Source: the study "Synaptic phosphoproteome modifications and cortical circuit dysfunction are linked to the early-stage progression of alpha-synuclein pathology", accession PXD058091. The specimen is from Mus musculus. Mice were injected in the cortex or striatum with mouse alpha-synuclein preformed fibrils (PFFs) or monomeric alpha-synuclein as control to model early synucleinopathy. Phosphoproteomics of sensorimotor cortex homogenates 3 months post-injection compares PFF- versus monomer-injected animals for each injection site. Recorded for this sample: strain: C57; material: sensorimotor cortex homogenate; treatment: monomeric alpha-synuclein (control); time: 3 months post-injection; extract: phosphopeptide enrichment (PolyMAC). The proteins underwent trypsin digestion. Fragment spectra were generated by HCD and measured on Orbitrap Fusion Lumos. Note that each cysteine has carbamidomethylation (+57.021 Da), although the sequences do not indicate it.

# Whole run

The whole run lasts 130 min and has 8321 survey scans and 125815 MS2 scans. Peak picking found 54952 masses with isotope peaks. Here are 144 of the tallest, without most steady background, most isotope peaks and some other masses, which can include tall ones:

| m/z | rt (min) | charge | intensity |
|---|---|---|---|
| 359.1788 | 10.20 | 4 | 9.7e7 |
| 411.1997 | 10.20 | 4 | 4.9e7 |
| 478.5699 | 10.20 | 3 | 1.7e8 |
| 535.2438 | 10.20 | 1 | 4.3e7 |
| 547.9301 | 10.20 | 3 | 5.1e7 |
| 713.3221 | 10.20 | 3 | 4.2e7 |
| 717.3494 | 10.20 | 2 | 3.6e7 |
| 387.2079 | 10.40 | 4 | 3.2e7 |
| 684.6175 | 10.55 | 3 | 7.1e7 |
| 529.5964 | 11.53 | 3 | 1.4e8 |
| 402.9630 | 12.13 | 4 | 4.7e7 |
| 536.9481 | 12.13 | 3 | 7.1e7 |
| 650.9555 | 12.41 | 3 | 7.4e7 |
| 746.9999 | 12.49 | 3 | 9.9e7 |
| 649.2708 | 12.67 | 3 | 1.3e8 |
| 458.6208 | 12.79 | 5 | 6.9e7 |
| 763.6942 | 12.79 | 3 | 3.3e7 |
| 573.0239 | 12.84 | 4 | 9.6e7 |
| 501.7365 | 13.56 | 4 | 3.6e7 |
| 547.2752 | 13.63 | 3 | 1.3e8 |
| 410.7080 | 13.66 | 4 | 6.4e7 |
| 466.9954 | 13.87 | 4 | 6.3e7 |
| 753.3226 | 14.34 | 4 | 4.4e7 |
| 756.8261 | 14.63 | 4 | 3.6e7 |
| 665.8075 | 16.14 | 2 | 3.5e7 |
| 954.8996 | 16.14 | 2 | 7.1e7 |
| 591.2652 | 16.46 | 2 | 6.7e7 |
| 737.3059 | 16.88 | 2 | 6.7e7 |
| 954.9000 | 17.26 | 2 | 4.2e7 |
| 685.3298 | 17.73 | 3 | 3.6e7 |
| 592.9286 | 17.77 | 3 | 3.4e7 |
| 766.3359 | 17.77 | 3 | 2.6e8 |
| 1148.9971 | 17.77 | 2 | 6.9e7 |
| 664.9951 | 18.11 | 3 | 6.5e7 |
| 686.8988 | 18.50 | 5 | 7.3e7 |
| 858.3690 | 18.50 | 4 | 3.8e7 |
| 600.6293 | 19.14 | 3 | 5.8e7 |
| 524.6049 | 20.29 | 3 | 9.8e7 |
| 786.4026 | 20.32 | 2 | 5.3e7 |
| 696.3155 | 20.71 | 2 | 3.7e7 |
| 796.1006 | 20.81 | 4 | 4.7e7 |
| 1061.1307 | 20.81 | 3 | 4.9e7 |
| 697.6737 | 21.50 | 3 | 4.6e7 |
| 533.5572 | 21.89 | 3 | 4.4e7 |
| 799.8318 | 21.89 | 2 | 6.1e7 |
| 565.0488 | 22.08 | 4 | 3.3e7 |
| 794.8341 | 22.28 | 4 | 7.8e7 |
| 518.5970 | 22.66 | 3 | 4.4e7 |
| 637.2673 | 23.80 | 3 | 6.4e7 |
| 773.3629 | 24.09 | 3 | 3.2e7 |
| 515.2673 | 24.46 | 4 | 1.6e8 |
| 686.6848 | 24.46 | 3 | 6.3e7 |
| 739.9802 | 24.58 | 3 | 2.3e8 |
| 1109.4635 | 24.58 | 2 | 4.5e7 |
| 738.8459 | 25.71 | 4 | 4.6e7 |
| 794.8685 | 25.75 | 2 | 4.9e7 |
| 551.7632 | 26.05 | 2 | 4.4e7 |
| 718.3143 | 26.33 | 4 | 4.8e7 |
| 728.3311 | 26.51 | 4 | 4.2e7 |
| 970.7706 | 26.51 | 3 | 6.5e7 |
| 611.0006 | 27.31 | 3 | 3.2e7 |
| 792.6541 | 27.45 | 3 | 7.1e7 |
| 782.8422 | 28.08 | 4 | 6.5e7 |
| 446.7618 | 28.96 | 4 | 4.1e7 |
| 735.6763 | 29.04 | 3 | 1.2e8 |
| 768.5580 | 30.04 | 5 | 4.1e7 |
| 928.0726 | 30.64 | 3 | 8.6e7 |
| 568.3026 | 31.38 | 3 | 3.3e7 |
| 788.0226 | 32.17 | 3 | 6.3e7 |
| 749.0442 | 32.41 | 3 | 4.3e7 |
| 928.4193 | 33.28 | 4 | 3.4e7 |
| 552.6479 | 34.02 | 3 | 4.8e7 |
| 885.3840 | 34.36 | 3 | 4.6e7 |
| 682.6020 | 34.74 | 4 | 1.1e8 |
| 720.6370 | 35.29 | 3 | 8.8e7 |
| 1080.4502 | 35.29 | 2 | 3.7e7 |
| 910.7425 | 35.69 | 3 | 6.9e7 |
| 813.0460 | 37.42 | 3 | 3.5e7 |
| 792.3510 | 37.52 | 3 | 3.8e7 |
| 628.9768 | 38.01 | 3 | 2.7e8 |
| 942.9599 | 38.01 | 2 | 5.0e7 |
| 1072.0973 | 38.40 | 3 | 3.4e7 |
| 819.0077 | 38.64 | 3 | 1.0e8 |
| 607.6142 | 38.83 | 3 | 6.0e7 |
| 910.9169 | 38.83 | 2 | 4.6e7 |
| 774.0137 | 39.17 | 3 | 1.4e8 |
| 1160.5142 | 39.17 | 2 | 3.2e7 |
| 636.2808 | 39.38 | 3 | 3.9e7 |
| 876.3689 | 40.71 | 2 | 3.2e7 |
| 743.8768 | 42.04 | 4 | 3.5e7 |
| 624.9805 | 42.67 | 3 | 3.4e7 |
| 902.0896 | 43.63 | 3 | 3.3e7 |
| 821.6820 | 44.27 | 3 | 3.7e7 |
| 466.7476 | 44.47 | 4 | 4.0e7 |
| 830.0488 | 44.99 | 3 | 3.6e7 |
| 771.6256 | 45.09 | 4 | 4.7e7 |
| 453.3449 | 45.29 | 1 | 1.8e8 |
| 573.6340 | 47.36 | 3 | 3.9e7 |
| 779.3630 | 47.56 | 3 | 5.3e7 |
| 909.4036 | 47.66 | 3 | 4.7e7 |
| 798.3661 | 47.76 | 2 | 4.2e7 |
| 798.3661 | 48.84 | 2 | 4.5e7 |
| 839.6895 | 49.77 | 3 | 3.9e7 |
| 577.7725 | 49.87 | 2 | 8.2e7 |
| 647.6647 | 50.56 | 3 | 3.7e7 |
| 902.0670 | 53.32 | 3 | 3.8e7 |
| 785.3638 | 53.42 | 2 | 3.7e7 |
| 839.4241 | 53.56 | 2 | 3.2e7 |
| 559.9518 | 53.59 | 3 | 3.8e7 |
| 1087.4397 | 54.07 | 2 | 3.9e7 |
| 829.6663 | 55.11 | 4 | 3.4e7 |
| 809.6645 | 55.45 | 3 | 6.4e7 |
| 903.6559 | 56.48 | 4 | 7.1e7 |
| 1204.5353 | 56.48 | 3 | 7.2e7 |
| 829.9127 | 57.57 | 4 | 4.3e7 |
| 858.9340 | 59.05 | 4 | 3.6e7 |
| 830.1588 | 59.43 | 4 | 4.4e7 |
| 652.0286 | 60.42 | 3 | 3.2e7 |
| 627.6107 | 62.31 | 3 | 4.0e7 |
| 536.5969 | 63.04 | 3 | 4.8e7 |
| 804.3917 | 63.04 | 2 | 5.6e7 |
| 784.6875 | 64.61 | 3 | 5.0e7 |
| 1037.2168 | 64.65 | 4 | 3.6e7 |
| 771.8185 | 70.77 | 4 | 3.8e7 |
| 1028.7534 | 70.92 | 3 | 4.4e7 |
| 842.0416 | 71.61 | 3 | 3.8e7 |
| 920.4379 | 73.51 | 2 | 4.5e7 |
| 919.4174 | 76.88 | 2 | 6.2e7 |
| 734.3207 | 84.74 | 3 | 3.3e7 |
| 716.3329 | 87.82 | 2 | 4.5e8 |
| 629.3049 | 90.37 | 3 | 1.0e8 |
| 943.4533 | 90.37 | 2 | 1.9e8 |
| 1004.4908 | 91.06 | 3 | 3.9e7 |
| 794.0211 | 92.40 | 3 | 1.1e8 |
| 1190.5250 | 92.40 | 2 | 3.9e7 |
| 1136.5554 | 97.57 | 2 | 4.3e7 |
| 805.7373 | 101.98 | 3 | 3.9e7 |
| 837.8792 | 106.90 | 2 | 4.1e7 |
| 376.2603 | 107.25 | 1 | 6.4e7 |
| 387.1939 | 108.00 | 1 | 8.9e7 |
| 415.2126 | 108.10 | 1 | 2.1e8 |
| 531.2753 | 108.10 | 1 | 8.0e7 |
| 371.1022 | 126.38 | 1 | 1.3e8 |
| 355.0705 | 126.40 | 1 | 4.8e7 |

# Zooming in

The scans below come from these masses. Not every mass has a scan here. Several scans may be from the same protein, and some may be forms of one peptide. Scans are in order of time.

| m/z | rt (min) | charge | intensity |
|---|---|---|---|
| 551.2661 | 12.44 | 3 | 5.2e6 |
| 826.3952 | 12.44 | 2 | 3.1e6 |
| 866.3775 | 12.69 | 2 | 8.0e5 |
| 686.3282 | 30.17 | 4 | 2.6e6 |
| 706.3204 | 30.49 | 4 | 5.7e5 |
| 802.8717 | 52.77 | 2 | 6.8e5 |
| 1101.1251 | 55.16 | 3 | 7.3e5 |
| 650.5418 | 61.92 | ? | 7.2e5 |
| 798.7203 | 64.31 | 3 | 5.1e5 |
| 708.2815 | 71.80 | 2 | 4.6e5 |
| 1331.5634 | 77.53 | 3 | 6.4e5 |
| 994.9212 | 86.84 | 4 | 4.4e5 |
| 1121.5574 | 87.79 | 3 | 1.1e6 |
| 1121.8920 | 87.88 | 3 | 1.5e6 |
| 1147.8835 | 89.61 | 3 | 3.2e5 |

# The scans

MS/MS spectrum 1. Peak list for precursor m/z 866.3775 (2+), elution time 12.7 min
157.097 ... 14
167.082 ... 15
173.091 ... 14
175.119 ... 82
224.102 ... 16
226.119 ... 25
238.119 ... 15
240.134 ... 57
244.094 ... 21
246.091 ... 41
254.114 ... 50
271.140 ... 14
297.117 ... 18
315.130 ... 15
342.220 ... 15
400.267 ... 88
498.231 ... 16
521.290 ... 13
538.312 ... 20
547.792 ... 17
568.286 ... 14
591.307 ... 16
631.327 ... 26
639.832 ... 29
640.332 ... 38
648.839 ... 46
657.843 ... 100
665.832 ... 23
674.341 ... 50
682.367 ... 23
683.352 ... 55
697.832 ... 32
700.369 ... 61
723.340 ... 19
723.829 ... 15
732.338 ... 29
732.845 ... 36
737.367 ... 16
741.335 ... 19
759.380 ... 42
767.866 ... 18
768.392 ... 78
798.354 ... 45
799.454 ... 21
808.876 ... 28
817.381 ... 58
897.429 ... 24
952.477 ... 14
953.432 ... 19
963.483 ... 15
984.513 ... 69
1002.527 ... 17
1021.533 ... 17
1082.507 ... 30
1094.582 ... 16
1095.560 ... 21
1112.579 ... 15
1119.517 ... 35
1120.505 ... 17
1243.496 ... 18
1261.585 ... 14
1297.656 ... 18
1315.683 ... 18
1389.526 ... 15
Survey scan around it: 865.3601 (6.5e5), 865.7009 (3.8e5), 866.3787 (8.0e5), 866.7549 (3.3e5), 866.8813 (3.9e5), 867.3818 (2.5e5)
Identified fragments:
  175.119 y1
  240.134 b3-H3PO4
  400.267 y3
  498.231 internal PSQGQ
  648.839 y13-H3PO4++
  697.832 y13++
  700.369 y7-H3PO4
  732.338 y14-H3PO4++
  732.845 y14-H3PO4++ M+1
  737.367 b8-H3PO4
  741.335 y6
  767.866 y15-H3PO4++
  798.354 y7
  799.454 y8-H3PO4
  817.381 prec-H3PO4++
  897.429 y8
  984.513 y10-H3PO4
  1082.507 y10
  1112.579 y11-H3PO4
Likeliest peptide: VAS(ph)PSQGQVGSSS(ph)PKR
Confidence: probable, 90%
Alternatives: VAS(ph)PSQGQVGSS(ph)SPKR [unlikely, 5%]
The site of the modification is ambiguous.

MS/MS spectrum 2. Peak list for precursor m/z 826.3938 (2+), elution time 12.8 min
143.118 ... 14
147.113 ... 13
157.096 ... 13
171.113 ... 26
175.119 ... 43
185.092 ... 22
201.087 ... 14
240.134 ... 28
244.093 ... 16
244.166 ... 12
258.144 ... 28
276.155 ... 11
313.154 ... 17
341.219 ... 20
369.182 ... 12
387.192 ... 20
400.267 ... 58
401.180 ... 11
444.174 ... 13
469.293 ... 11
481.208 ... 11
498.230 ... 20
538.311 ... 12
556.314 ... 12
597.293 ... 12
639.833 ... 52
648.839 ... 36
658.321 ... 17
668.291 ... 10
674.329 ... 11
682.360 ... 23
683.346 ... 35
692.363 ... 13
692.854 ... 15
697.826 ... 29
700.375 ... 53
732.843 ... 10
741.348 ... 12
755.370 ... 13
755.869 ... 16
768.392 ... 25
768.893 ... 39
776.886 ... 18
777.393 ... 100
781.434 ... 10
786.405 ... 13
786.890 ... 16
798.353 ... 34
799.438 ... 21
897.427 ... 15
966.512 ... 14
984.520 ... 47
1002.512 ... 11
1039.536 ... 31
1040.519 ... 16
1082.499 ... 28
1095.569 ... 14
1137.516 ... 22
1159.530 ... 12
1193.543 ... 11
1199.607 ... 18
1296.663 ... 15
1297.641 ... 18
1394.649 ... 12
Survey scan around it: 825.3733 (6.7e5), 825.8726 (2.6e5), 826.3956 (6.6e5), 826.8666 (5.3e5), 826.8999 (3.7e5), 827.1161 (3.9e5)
Relative to scan 1, this peptide measures about 79.97 Da lighter. The peaks in common include scan 1's y1, y3, y7, y8, y10 and y13++.
Identified fragments:
  143.118 a2
  157.096 internal VG
  171.113 b2
  175.119 y1
  185.092 internal SP
  240.134 b3-H2O
  258.144 b3
  313.154 internal PSQ
  400.267 y3
  401.180 internal SQGQ
  469.293 y4-H3PO4
  498.230 internal PSQGQ
  648.839 y13-H3PO4++
  697.826 y13++
  700.375 y7-H3PO4
  741.348 y14++
  755.370 b8
  798.353 y7
  799.438 y8-H3PO4
  897.427 y8
  984.520 y10-H3PO4
  1082.499 y10
  1193.543 y11-NH3
  1199.607 y12-H3PO4
  1296.663 y13-H3PO4
  1394.649 y13
Likeliest peptide: VASPSQGQVGSSS(ph)PKR
Confidence: probable, 95%

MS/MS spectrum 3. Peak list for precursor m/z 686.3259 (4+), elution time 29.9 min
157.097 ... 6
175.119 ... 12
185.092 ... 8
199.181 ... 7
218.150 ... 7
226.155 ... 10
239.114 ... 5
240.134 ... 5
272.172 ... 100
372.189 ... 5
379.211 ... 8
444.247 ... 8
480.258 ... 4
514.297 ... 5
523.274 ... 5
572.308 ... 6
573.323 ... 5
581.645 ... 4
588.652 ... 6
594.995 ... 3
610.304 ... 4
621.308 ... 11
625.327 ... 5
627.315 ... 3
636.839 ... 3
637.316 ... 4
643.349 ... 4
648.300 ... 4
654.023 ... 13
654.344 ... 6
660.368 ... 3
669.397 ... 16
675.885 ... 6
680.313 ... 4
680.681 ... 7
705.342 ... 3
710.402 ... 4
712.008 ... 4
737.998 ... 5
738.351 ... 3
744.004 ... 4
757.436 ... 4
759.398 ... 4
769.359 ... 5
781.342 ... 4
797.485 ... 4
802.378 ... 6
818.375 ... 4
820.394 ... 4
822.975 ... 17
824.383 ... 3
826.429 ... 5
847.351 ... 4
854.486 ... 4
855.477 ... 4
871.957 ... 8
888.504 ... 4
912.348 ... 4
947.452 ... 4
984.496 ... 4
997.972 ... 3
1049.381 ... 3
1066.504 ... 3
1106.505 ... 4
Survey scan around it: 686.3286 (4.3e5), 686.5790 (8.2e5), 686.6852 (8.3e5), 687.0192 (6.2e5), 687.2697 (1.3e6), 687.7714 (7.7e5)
Identified fragments:
  175.119 y1
  272.172 y2
  372.189 internal QKD
  379.211 b3
  480.258 b4
  643.349 y5
  802.378 b8-H2O
  820.394 b8
  824.383 b23+++
  826.429 y7-NH3
Likeliest peptide: LQHTGPADDGATRS(ph)PSIDSIQKDPR
Confidence: possible, 50%
Alternatives: LQHTGPADDGATRSPS(ph)IDSIQKDPR [unlikely, 15%]; LQHTGPADDGATRSPSIDS(ph)IQKDPR [unlikely, 15%]; LQHTGPADDGAT(ph)RSPSIDSIQKDPR [unlikely, 5%]
The site of the modification is ambiguous.

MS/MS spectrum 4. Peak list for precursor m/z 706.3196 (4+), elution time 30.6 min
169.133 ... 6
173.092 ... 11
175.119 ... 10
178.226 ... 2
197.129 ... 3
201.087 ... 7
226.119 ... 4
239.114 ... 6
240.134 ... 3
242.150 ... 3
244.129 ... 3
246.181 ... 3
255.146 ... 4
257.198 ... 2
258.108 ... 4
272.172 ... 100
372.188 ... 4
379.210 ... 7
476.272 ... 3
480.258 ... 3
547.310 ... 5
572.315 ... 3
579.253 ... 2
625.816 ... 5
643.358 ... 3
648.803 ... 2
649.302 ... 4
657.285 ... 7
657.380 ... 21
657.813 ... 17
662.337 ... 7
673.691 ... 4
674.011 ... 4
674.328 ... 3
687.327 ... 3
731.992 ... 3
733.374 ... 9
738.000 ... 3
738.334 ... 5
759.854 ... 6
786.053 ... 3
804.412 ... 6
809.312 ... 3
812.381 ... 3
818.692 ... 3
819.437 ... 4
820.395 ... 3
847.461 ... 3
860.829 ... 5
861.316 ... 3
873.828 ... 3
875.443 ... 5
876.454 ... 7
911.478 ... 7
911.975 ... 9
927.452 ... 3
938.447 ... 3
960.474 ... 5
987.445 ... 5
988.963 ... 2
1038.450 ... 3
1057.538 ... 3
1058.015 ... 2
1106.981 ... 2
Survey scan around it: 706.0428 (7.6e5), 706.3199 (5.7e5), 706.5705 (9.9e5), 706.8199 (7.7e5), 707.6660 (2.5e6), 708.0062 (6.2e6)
Identified fragments:
  175.119 y1
  226.119 internal GPA
  242.150 b2
  255.146 y2-NH3
  272.172 y2
  372.188 internal QKD
  379.210 b3
  480.258 b4
  643.358 y5
  820.395 b8
Likeliest peptide: LQHTGPADDGATRS(ph)PSIDS(ph)IQKDPR
Confidence: possible, 45%
Alternatives: LQHTGPADDGATRS(ph)PS(ph)IDSIQKDPR [unlikely, 20%]; LQHTGPADDGATRSPS(ph)IDS(ph)IQKDPR [unlikely, 10%]; LQHTGPADDGAT(ph)RS(ph)PSIDSIQKDPR [unlikely, 10%]
The site of the modification is ambiguous.

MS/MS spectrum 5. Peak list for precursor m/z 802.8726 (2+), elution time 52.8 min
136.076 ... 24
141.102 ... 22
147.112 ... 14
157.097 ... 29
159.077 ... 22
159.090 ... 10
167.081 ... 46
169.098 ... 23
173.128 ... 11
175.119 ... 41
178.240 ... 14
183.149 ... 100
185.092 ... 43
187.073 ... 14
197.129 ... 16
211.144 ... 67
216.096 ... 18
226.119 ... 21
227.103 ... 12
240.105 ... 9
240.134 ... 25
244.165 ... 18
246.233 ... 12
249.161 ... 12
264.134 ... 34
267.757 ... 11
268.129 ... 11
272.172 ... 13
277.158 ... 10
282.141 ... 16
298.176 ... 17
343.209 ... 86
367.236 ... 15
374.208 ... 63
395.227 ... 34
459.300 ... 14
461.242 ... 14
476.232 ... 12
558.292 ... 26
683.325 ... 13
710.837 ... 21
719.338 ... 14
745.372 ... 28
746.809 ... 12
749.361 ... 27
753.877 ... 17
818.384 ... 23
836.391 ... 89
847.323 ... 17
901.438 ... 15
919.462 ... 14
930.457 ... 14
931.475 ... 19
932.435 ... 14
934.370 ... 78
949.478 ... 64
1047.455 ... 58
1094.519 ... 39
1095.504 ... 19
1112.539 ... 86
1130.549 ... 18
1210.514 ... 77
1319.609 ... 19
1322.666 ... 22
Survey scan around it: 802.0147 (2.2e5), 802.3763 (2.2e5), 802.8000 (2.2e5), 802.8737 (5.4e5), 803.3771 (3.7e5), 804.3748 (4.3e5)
Identified fragments:
  136.076 imm(Y)
  141.102 internal PA-CO
  157.097 a2
  167.081 b2-H2O
  169.098 internal PA
  175.119 y1
  183.149 internal PI-CO
  185.092 b2
  211.144 internal PI
  264.134 b3-H2O
  282.141 b3
  298.176 internal SPI
  343.209 y3
  367.236 a4
  374.208 internal PIY
  395.227 b4
  461.242 internal SPIY
  558.292 b5
  710.837 y12++
  749.361 y7-H3PO4
  753.877 prec-H3PO4++
  836.391 y8-H3PO4
  847.323 y7
  934.370 y8
  949.478 y9-H3PO4
  1047.455 y9
  1112.539 y10-H3PO4
  1210.514 y10
  1322.666 y12-H3PO4
Likeliest peptide: PSPIYISSYSS(ph)PAR
Confidence: likely, 80%
Alternatives: PSPIYISSYS(ph)SPAR [unlikely, 15%]
The site of the modification is ambiguous.

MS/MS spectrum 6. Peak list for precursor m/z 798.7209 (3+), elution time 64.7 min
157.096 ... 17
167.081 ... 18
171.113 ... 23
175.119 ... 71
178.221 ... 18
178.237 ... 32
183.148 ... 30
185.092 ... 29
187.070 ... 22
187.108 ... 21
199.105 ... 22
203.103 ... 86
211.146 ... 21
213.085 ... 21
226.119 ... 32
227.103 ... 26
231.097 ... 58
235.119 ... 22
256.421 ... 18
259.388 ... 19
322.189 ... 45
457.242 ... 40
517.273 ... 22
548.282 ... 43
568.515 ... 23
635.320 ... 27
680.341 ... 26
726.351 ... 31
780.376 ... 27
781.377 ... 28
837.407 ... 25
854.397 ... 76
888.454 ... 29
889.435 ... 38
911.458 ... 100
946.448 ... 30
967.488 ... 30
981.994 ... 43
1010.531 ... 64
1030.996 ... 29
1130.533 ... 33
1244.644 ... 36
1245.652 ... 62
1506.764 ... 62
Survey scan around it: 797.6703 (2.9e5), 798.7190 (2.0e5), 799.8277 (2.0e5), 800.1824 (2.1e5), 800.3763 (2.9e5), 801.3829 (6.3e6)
Identified fragments:
  171.113 b2
  175.119 y1
  457.242 internal PGSSK
  517.273 y5
  680.341 y6
  854.397 y8
  967.488 y9
  981.994 y19-H3PO4++
  1030.996 y19++
  1130.533 y10
  1506.764 y14-H3PO4
Likeliest peptide: GLYPGSSKPS(ph)PIYISSYSSPAR
Confidence: likely, 80%

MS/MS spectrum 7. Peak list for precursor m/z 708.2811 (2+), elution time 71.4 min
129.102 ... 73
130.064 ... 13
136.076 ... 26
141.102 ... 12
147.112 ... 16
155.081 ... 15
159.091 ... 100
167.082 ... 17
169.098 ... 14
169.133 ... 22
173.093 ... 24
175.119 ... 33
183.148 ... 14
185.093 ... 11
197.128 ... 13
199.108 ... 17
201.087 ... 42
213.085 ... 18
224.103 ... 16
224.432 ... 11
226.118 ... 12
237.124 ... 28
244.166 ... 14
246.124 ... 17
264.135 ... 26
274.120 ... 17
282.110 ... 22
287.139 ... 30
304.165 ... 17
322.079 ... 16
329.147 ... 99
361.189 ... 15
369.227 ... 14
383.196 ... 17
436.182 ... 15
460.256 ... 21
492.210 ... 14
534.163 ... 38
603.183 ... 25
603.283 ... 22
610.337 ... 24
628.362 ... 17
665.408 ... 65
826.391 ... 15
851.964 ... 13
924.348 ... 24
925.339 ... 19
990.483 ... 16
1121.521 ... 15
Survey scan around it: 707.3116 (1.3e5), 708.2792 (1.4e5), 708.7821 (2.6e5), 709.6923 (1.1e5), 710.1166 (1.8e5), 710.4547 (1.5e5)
Identified fragments:
  136.076 imm(Y)
  159.091 imm(W)
  173.093 a2
  201.087 b2
  304.165 y2
  322.079 internal PGS(ph)
  329.147 b3
  492.210 b4
  534.163 internal PGS(ph)PD
  603.283 y5
  924.348 y8
Likeliest peptide: AEQYPGS(ph)PDSWV
Confidence: probable, 85%
Alternatives: AEQYPGSPDS(ph)WV [unlikely, 5%]
The site of the modification is ambiguous.

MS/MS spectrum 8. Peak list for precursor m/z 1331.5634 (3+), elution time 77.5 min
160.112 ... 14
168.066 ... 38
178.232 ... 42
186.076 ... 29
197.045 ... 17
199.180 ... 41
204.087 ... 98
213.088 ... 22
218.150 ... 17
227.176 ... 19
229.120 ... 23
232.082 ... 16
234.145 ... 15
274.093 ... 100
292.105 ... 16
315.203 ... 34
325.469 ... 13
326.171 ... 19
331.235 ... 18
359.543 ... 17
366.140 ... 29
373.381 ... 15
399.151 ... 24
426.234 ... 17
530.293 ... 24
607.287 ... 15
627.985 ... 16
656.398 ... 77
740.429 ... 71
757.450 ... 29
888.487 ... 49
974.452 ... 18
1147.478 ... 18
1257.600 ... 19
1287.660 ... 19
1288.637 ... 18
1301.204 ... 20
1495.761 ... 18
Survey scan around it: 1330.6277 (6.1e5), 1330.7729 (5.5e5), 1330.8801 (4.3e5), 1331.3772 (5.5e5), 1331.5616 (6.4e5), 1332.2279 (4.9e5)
Identified fragments:
  218.150 y2
  229.120 b2
  326.171 internal PDI
  331.235 y3
  656.398 y6
  757.450 y7
  888.487 y8
  1287.660 y12
Likeliest peptide: IDEPNT(ph)PYHNM(ox)IGDDEDAYSDSEGNEVMTPDILAK as its M+1 isotope
Confidence: unlikely, 35%
Alternatives: IDEPNTPYHNM(ox)IGDDEDAYS(ph)DSEGNEVMTPDILAK as its M+1 isotope [unlikely, 10%]; IDEPNTPYHNM(ox)IGDDEDAYSDS(ph)EGNEVMTPDILAK as its M+1 isotope [unlikely, 5%]
The site of the modification is ambiguous.

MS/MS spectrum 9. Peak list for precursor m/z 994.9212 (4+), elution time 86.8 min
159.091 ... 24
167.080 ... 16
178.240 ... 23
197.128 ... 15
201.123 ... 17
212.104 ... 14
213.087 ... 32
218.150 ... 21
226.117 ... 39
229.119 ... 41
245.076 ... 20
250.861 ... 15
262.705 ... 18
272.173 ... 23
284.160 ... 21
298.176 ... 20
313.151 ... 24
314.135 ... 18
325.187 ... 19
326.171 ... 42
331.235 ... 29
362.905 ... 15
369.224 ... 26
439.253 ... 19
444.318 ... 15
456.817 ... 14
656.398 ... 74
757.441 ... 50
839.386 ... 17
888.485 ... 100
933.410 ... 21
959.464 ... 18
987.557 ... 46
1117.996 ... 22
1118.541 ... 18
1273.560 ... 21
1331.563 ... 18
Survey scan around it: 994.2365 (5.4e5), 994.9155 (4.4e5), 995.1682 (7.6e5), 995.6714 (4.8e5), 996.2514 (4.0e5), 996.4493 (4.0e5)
Identified fragments:
  201.123 a2
  218.150 y2
  229.119 b2
  314.135 internal TPD
  326.171 internal PDI
  331.235 y3
  439.253 internal PDIL
  444.318 y4
  656.398 y6
  757.441 y7
  888.485 y8
  987.557 y9
Likeliest peptide: IDEPNT(ph)PYHNMIGDDEDAYSDSEGNEVMTPDILAK as its M+1 isotope
Confidence: possible, 40%
Alternatives: IDEPNTPYHNMIGDDEDAYSDS(ph)EGNEVMTPDILAK as its M+1 isotope [unlikely, 5%]
The site of the modification is ambiguous.

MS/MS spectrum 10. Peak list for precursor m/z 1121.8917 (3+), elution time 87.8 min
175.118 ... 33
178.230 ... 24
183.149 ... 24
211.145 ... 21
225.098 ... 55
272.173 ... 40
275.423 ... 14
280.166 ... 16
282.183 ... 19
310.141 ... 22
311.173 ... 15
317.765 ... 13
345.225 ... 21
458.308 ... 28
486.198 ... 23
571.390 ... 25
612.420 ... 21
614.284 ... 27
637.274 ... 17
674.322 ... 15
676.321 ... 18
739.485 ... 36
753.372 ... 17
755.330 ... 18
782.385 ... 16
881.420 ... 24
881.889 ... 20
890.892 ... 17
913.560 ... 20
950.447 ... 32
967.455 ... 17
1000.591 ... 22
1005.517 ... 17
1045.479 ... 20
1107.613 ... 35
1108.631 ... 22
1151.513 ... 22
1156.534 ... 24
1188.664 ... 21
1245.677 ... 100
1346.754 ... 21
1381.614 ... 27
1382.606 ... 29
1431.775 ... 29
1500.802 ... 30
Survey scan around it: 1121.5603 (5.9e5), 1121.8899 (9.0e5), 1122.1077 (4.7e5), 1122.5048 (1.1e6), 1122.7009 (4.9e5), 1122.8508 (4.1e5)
Identified fragments:
  175.118 y1
  225.098 b2
  282.183 internal PAL
  345.225 y3
  458.308 y4
  571.390 y5
  739.485 y7
  913.560 y9
  1000.591 y10
  1188.664 y12
  1245.677 y13
  1381.614 b13-H3PO4
  1382.606 b13-H3PO4 M+1
  1431.775 y15
Likeliest peptide: SHPSLSTTNQQMS(ph)PIIQSVGSTSSSPALLGIR as its M+2 isotope
Confidence: possible, 40%
Alternatives: SHPS(ph)LSTTNQQMSPIIQSVGSTSSSPALLGIR as its M+2 isotope [unlikely, 15%]; SHPSLS(ph)TTNQQMSPIIQSVGSTSSSPALLGIR as its M+2 isotope [unlikely, 15%]; SHPSLST(ph)TNQQMSPIIQSVGSTSSSPALLGIR as its M+2 isotope [unlikely, 5%]
The site of the modification is ambiguous.

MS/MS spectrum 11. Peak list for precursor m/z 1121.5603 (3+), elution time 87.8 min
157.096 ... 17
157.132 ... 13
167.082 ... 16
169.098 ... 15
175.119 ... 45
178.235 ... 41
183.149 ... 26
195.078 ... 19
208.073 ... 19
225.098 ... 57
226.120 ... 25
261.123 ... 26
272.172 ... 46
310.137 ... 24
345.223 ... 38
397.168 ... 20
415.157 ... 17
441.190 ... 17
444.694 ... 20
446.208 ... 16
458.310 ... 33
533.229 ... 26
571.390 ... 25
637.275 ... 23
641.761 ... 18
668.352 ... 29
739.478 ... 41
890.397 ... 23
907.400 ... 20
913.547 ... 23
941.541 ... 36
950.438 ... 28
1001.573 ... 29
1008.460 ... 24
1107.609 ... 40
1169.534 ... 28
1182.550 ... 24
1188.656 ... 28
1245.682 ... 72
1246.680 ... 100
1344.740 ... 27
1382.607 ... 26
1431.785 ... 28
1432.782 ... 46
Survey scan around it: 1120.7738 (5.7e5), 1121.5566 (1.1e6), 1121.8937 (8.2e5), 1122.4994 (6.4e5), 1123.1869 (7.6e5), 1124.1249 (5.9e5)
Identified fragments:
  175.119 y1
  225.098 b2
  345.223 y3
  458.310 y4
  571.390 y5
  739.478 y7
  913.547 y9
  1188.656 y12
  1245.682 y13
  1246.680 y13 M+1
  1344.740 y14
  1431.785 y15
  1432.782 y15 M+1
Likeliest peptide: SHPSLSTTNQQMS(ph)PIIQSVGSTSSSPALLGIR as its M+1 isotope
Confidence: unlikely, 30%
Alternatives: SHPSLS(ph)TTNQQMSPIIQSVGSTSSSPALLGIR as its M+1 isotope [unlikely, 15%]; SHPS(ph)LSTTNQQMSPIIQSVGSTSSSPALLGIR as its M+1 isotope [unlikely, 15%]; SHPSLST(ph)TNQQMSPIIQSVGSTSSSPALLGIR as its M+1 isotope [unlikely, 10%]
The site of the modification is ambiguous.

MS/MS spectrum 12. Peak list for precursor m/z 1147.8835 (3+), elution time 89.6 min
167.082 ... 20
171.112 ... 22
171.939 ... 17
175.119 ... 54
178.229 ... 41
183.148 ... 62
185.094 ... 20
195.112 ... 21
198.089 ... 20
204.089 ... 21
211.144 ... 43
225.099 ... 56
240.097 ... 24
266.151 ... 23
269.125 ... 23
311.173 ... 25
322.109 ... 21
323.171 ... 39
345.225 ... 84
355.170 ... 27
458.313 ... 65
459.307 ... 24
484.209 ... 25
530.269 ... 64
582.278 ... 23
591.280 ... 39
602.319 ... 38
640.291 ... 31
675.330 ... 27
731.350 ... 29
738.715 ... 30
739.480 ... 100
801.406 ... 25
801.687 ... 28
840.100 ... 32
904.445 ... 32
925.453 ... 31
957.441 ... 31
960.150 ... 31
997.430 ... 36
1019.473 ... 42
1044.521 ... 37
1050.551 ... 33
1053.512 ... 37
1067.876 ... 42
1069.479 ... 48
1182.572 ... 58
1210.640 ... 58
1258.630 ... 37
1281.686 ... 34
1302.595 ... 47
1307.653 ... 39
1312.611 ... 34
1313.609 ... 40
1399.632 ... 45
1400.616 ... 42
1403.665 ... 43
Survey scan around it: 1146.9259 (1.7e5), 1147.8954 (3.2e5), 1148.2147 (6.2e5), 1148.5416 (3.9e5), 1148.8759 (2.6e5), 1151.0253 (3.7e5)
Identified fragments:
  175.119 y1
  225.099 b2
  345.225 y3
  458.313 y4
  582.278 b11-H2O++
  591.280 b11++
  739.480 y7
  925.453 b9
  1053.512 b10
  1307.653 y13-H3PO4
  1312.611 b12
  1313.609 b12 M+1
  1399.632 b13
  1400.616 b26++
Likeliest peptide: SHPSLSTTNQQMSPIIQSVGSTS(ph)SS(ph)PALLGIR
Confidence: unlikely, 20%
Alternatives: SHPSLSTTNQQMSPIIQSVGS(ph)TSSS(ph)PALLGIR [unlikely, 15%]; SHPSLSTTNQQMSPIIQSVGSTSS(ph)S(ph)PALLGIR [unlikely, 15%]; SHPSLSTTNQQMSPIIQSVGST(ph)SSS(ph)PALLGIR [unlikely, 15%]
The site of the modification is ambiguous.

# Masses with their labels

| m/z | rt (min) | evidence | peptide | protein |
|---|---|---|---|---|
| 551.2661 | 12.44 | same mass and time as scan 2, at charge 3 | VASPSQGQVGSSS(ph)PKR | Pkp4 |
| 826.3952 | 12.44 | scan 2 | VASPSQGQVGSSS(ph)PKR | Pkp4 |
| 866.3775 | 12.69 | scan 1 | VAS(ph)PSQGQVGSSS(ph)PKR (site uncertain) | Pkp4 |
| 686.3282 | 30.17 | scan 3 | LQHTGPADDGATRS(ph)PSIDSIQKDPR (site uncertain) | Pkp4 |
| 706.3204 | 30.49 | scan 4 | LQHTGPADDGATRS(ph)PSIDS(ph)IQKDPR (only a guess) | Pkp4, if the peptide is right |
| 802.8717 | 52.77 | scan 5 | PSPIYISSYSS(ph)PAR (site uncertain) | Pkp4 |
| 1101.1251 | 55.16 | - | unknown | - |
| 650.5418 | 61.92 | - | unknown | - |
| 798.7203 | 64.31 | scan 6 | GLYPGSSKPS(ph)PIYISSYSSPAR (uncertain) | Pkp4, if the peptide is right |
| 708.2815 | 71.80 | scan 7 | AEQYPGS(ph)PDSWV (site uncertain) | Pkp4 |
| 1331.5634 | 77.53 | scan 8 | IDEPNT(ph)PYHNM(ox)IGDDEDAYSDSEGNEVMTPDILAK as its M+1 isotope (only a guess) | Ppp1r2, if the peptide is right |
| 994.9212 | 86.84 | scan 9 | IDEPNT(ph)PYHNMIGDDEDAYSDSEGNEVMTPDILAK as its M+1 isotope (only a guess) | Ppp1r2, if the peptide is right |
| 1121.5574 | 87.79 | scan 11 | SHPSLSTTNQQMS(ph)PIIQSVGSTSSSPALLGIR as its M+1 isotope (only a guess) | Pkp4, if the peptide is right |
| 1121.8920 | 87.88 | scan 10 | SHPSLSTTNQQMS(ph)PIIQSVGSTSSSPALLGIR as its M+2 isotope (only a guess) | Pkp4, if the peptide is right |
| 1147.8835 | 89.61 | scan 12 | SHPSLSTTNQQMSPIIQSVGSTS(ph)SS(ph)PALLGIR (only a guess) | Pkp4, if the peptide is right |

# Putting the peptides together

- Scans 1, 2, 3, 5 and 7: 4 peptides of Plakophilin-4 (Pkp4, Q68FH0). These scans cover residues 324-339, 496-520, 1089-1102 and 1179-1190 of its 1190 residues. Scans 4, 6, 10, 11 and 12 may belong here too.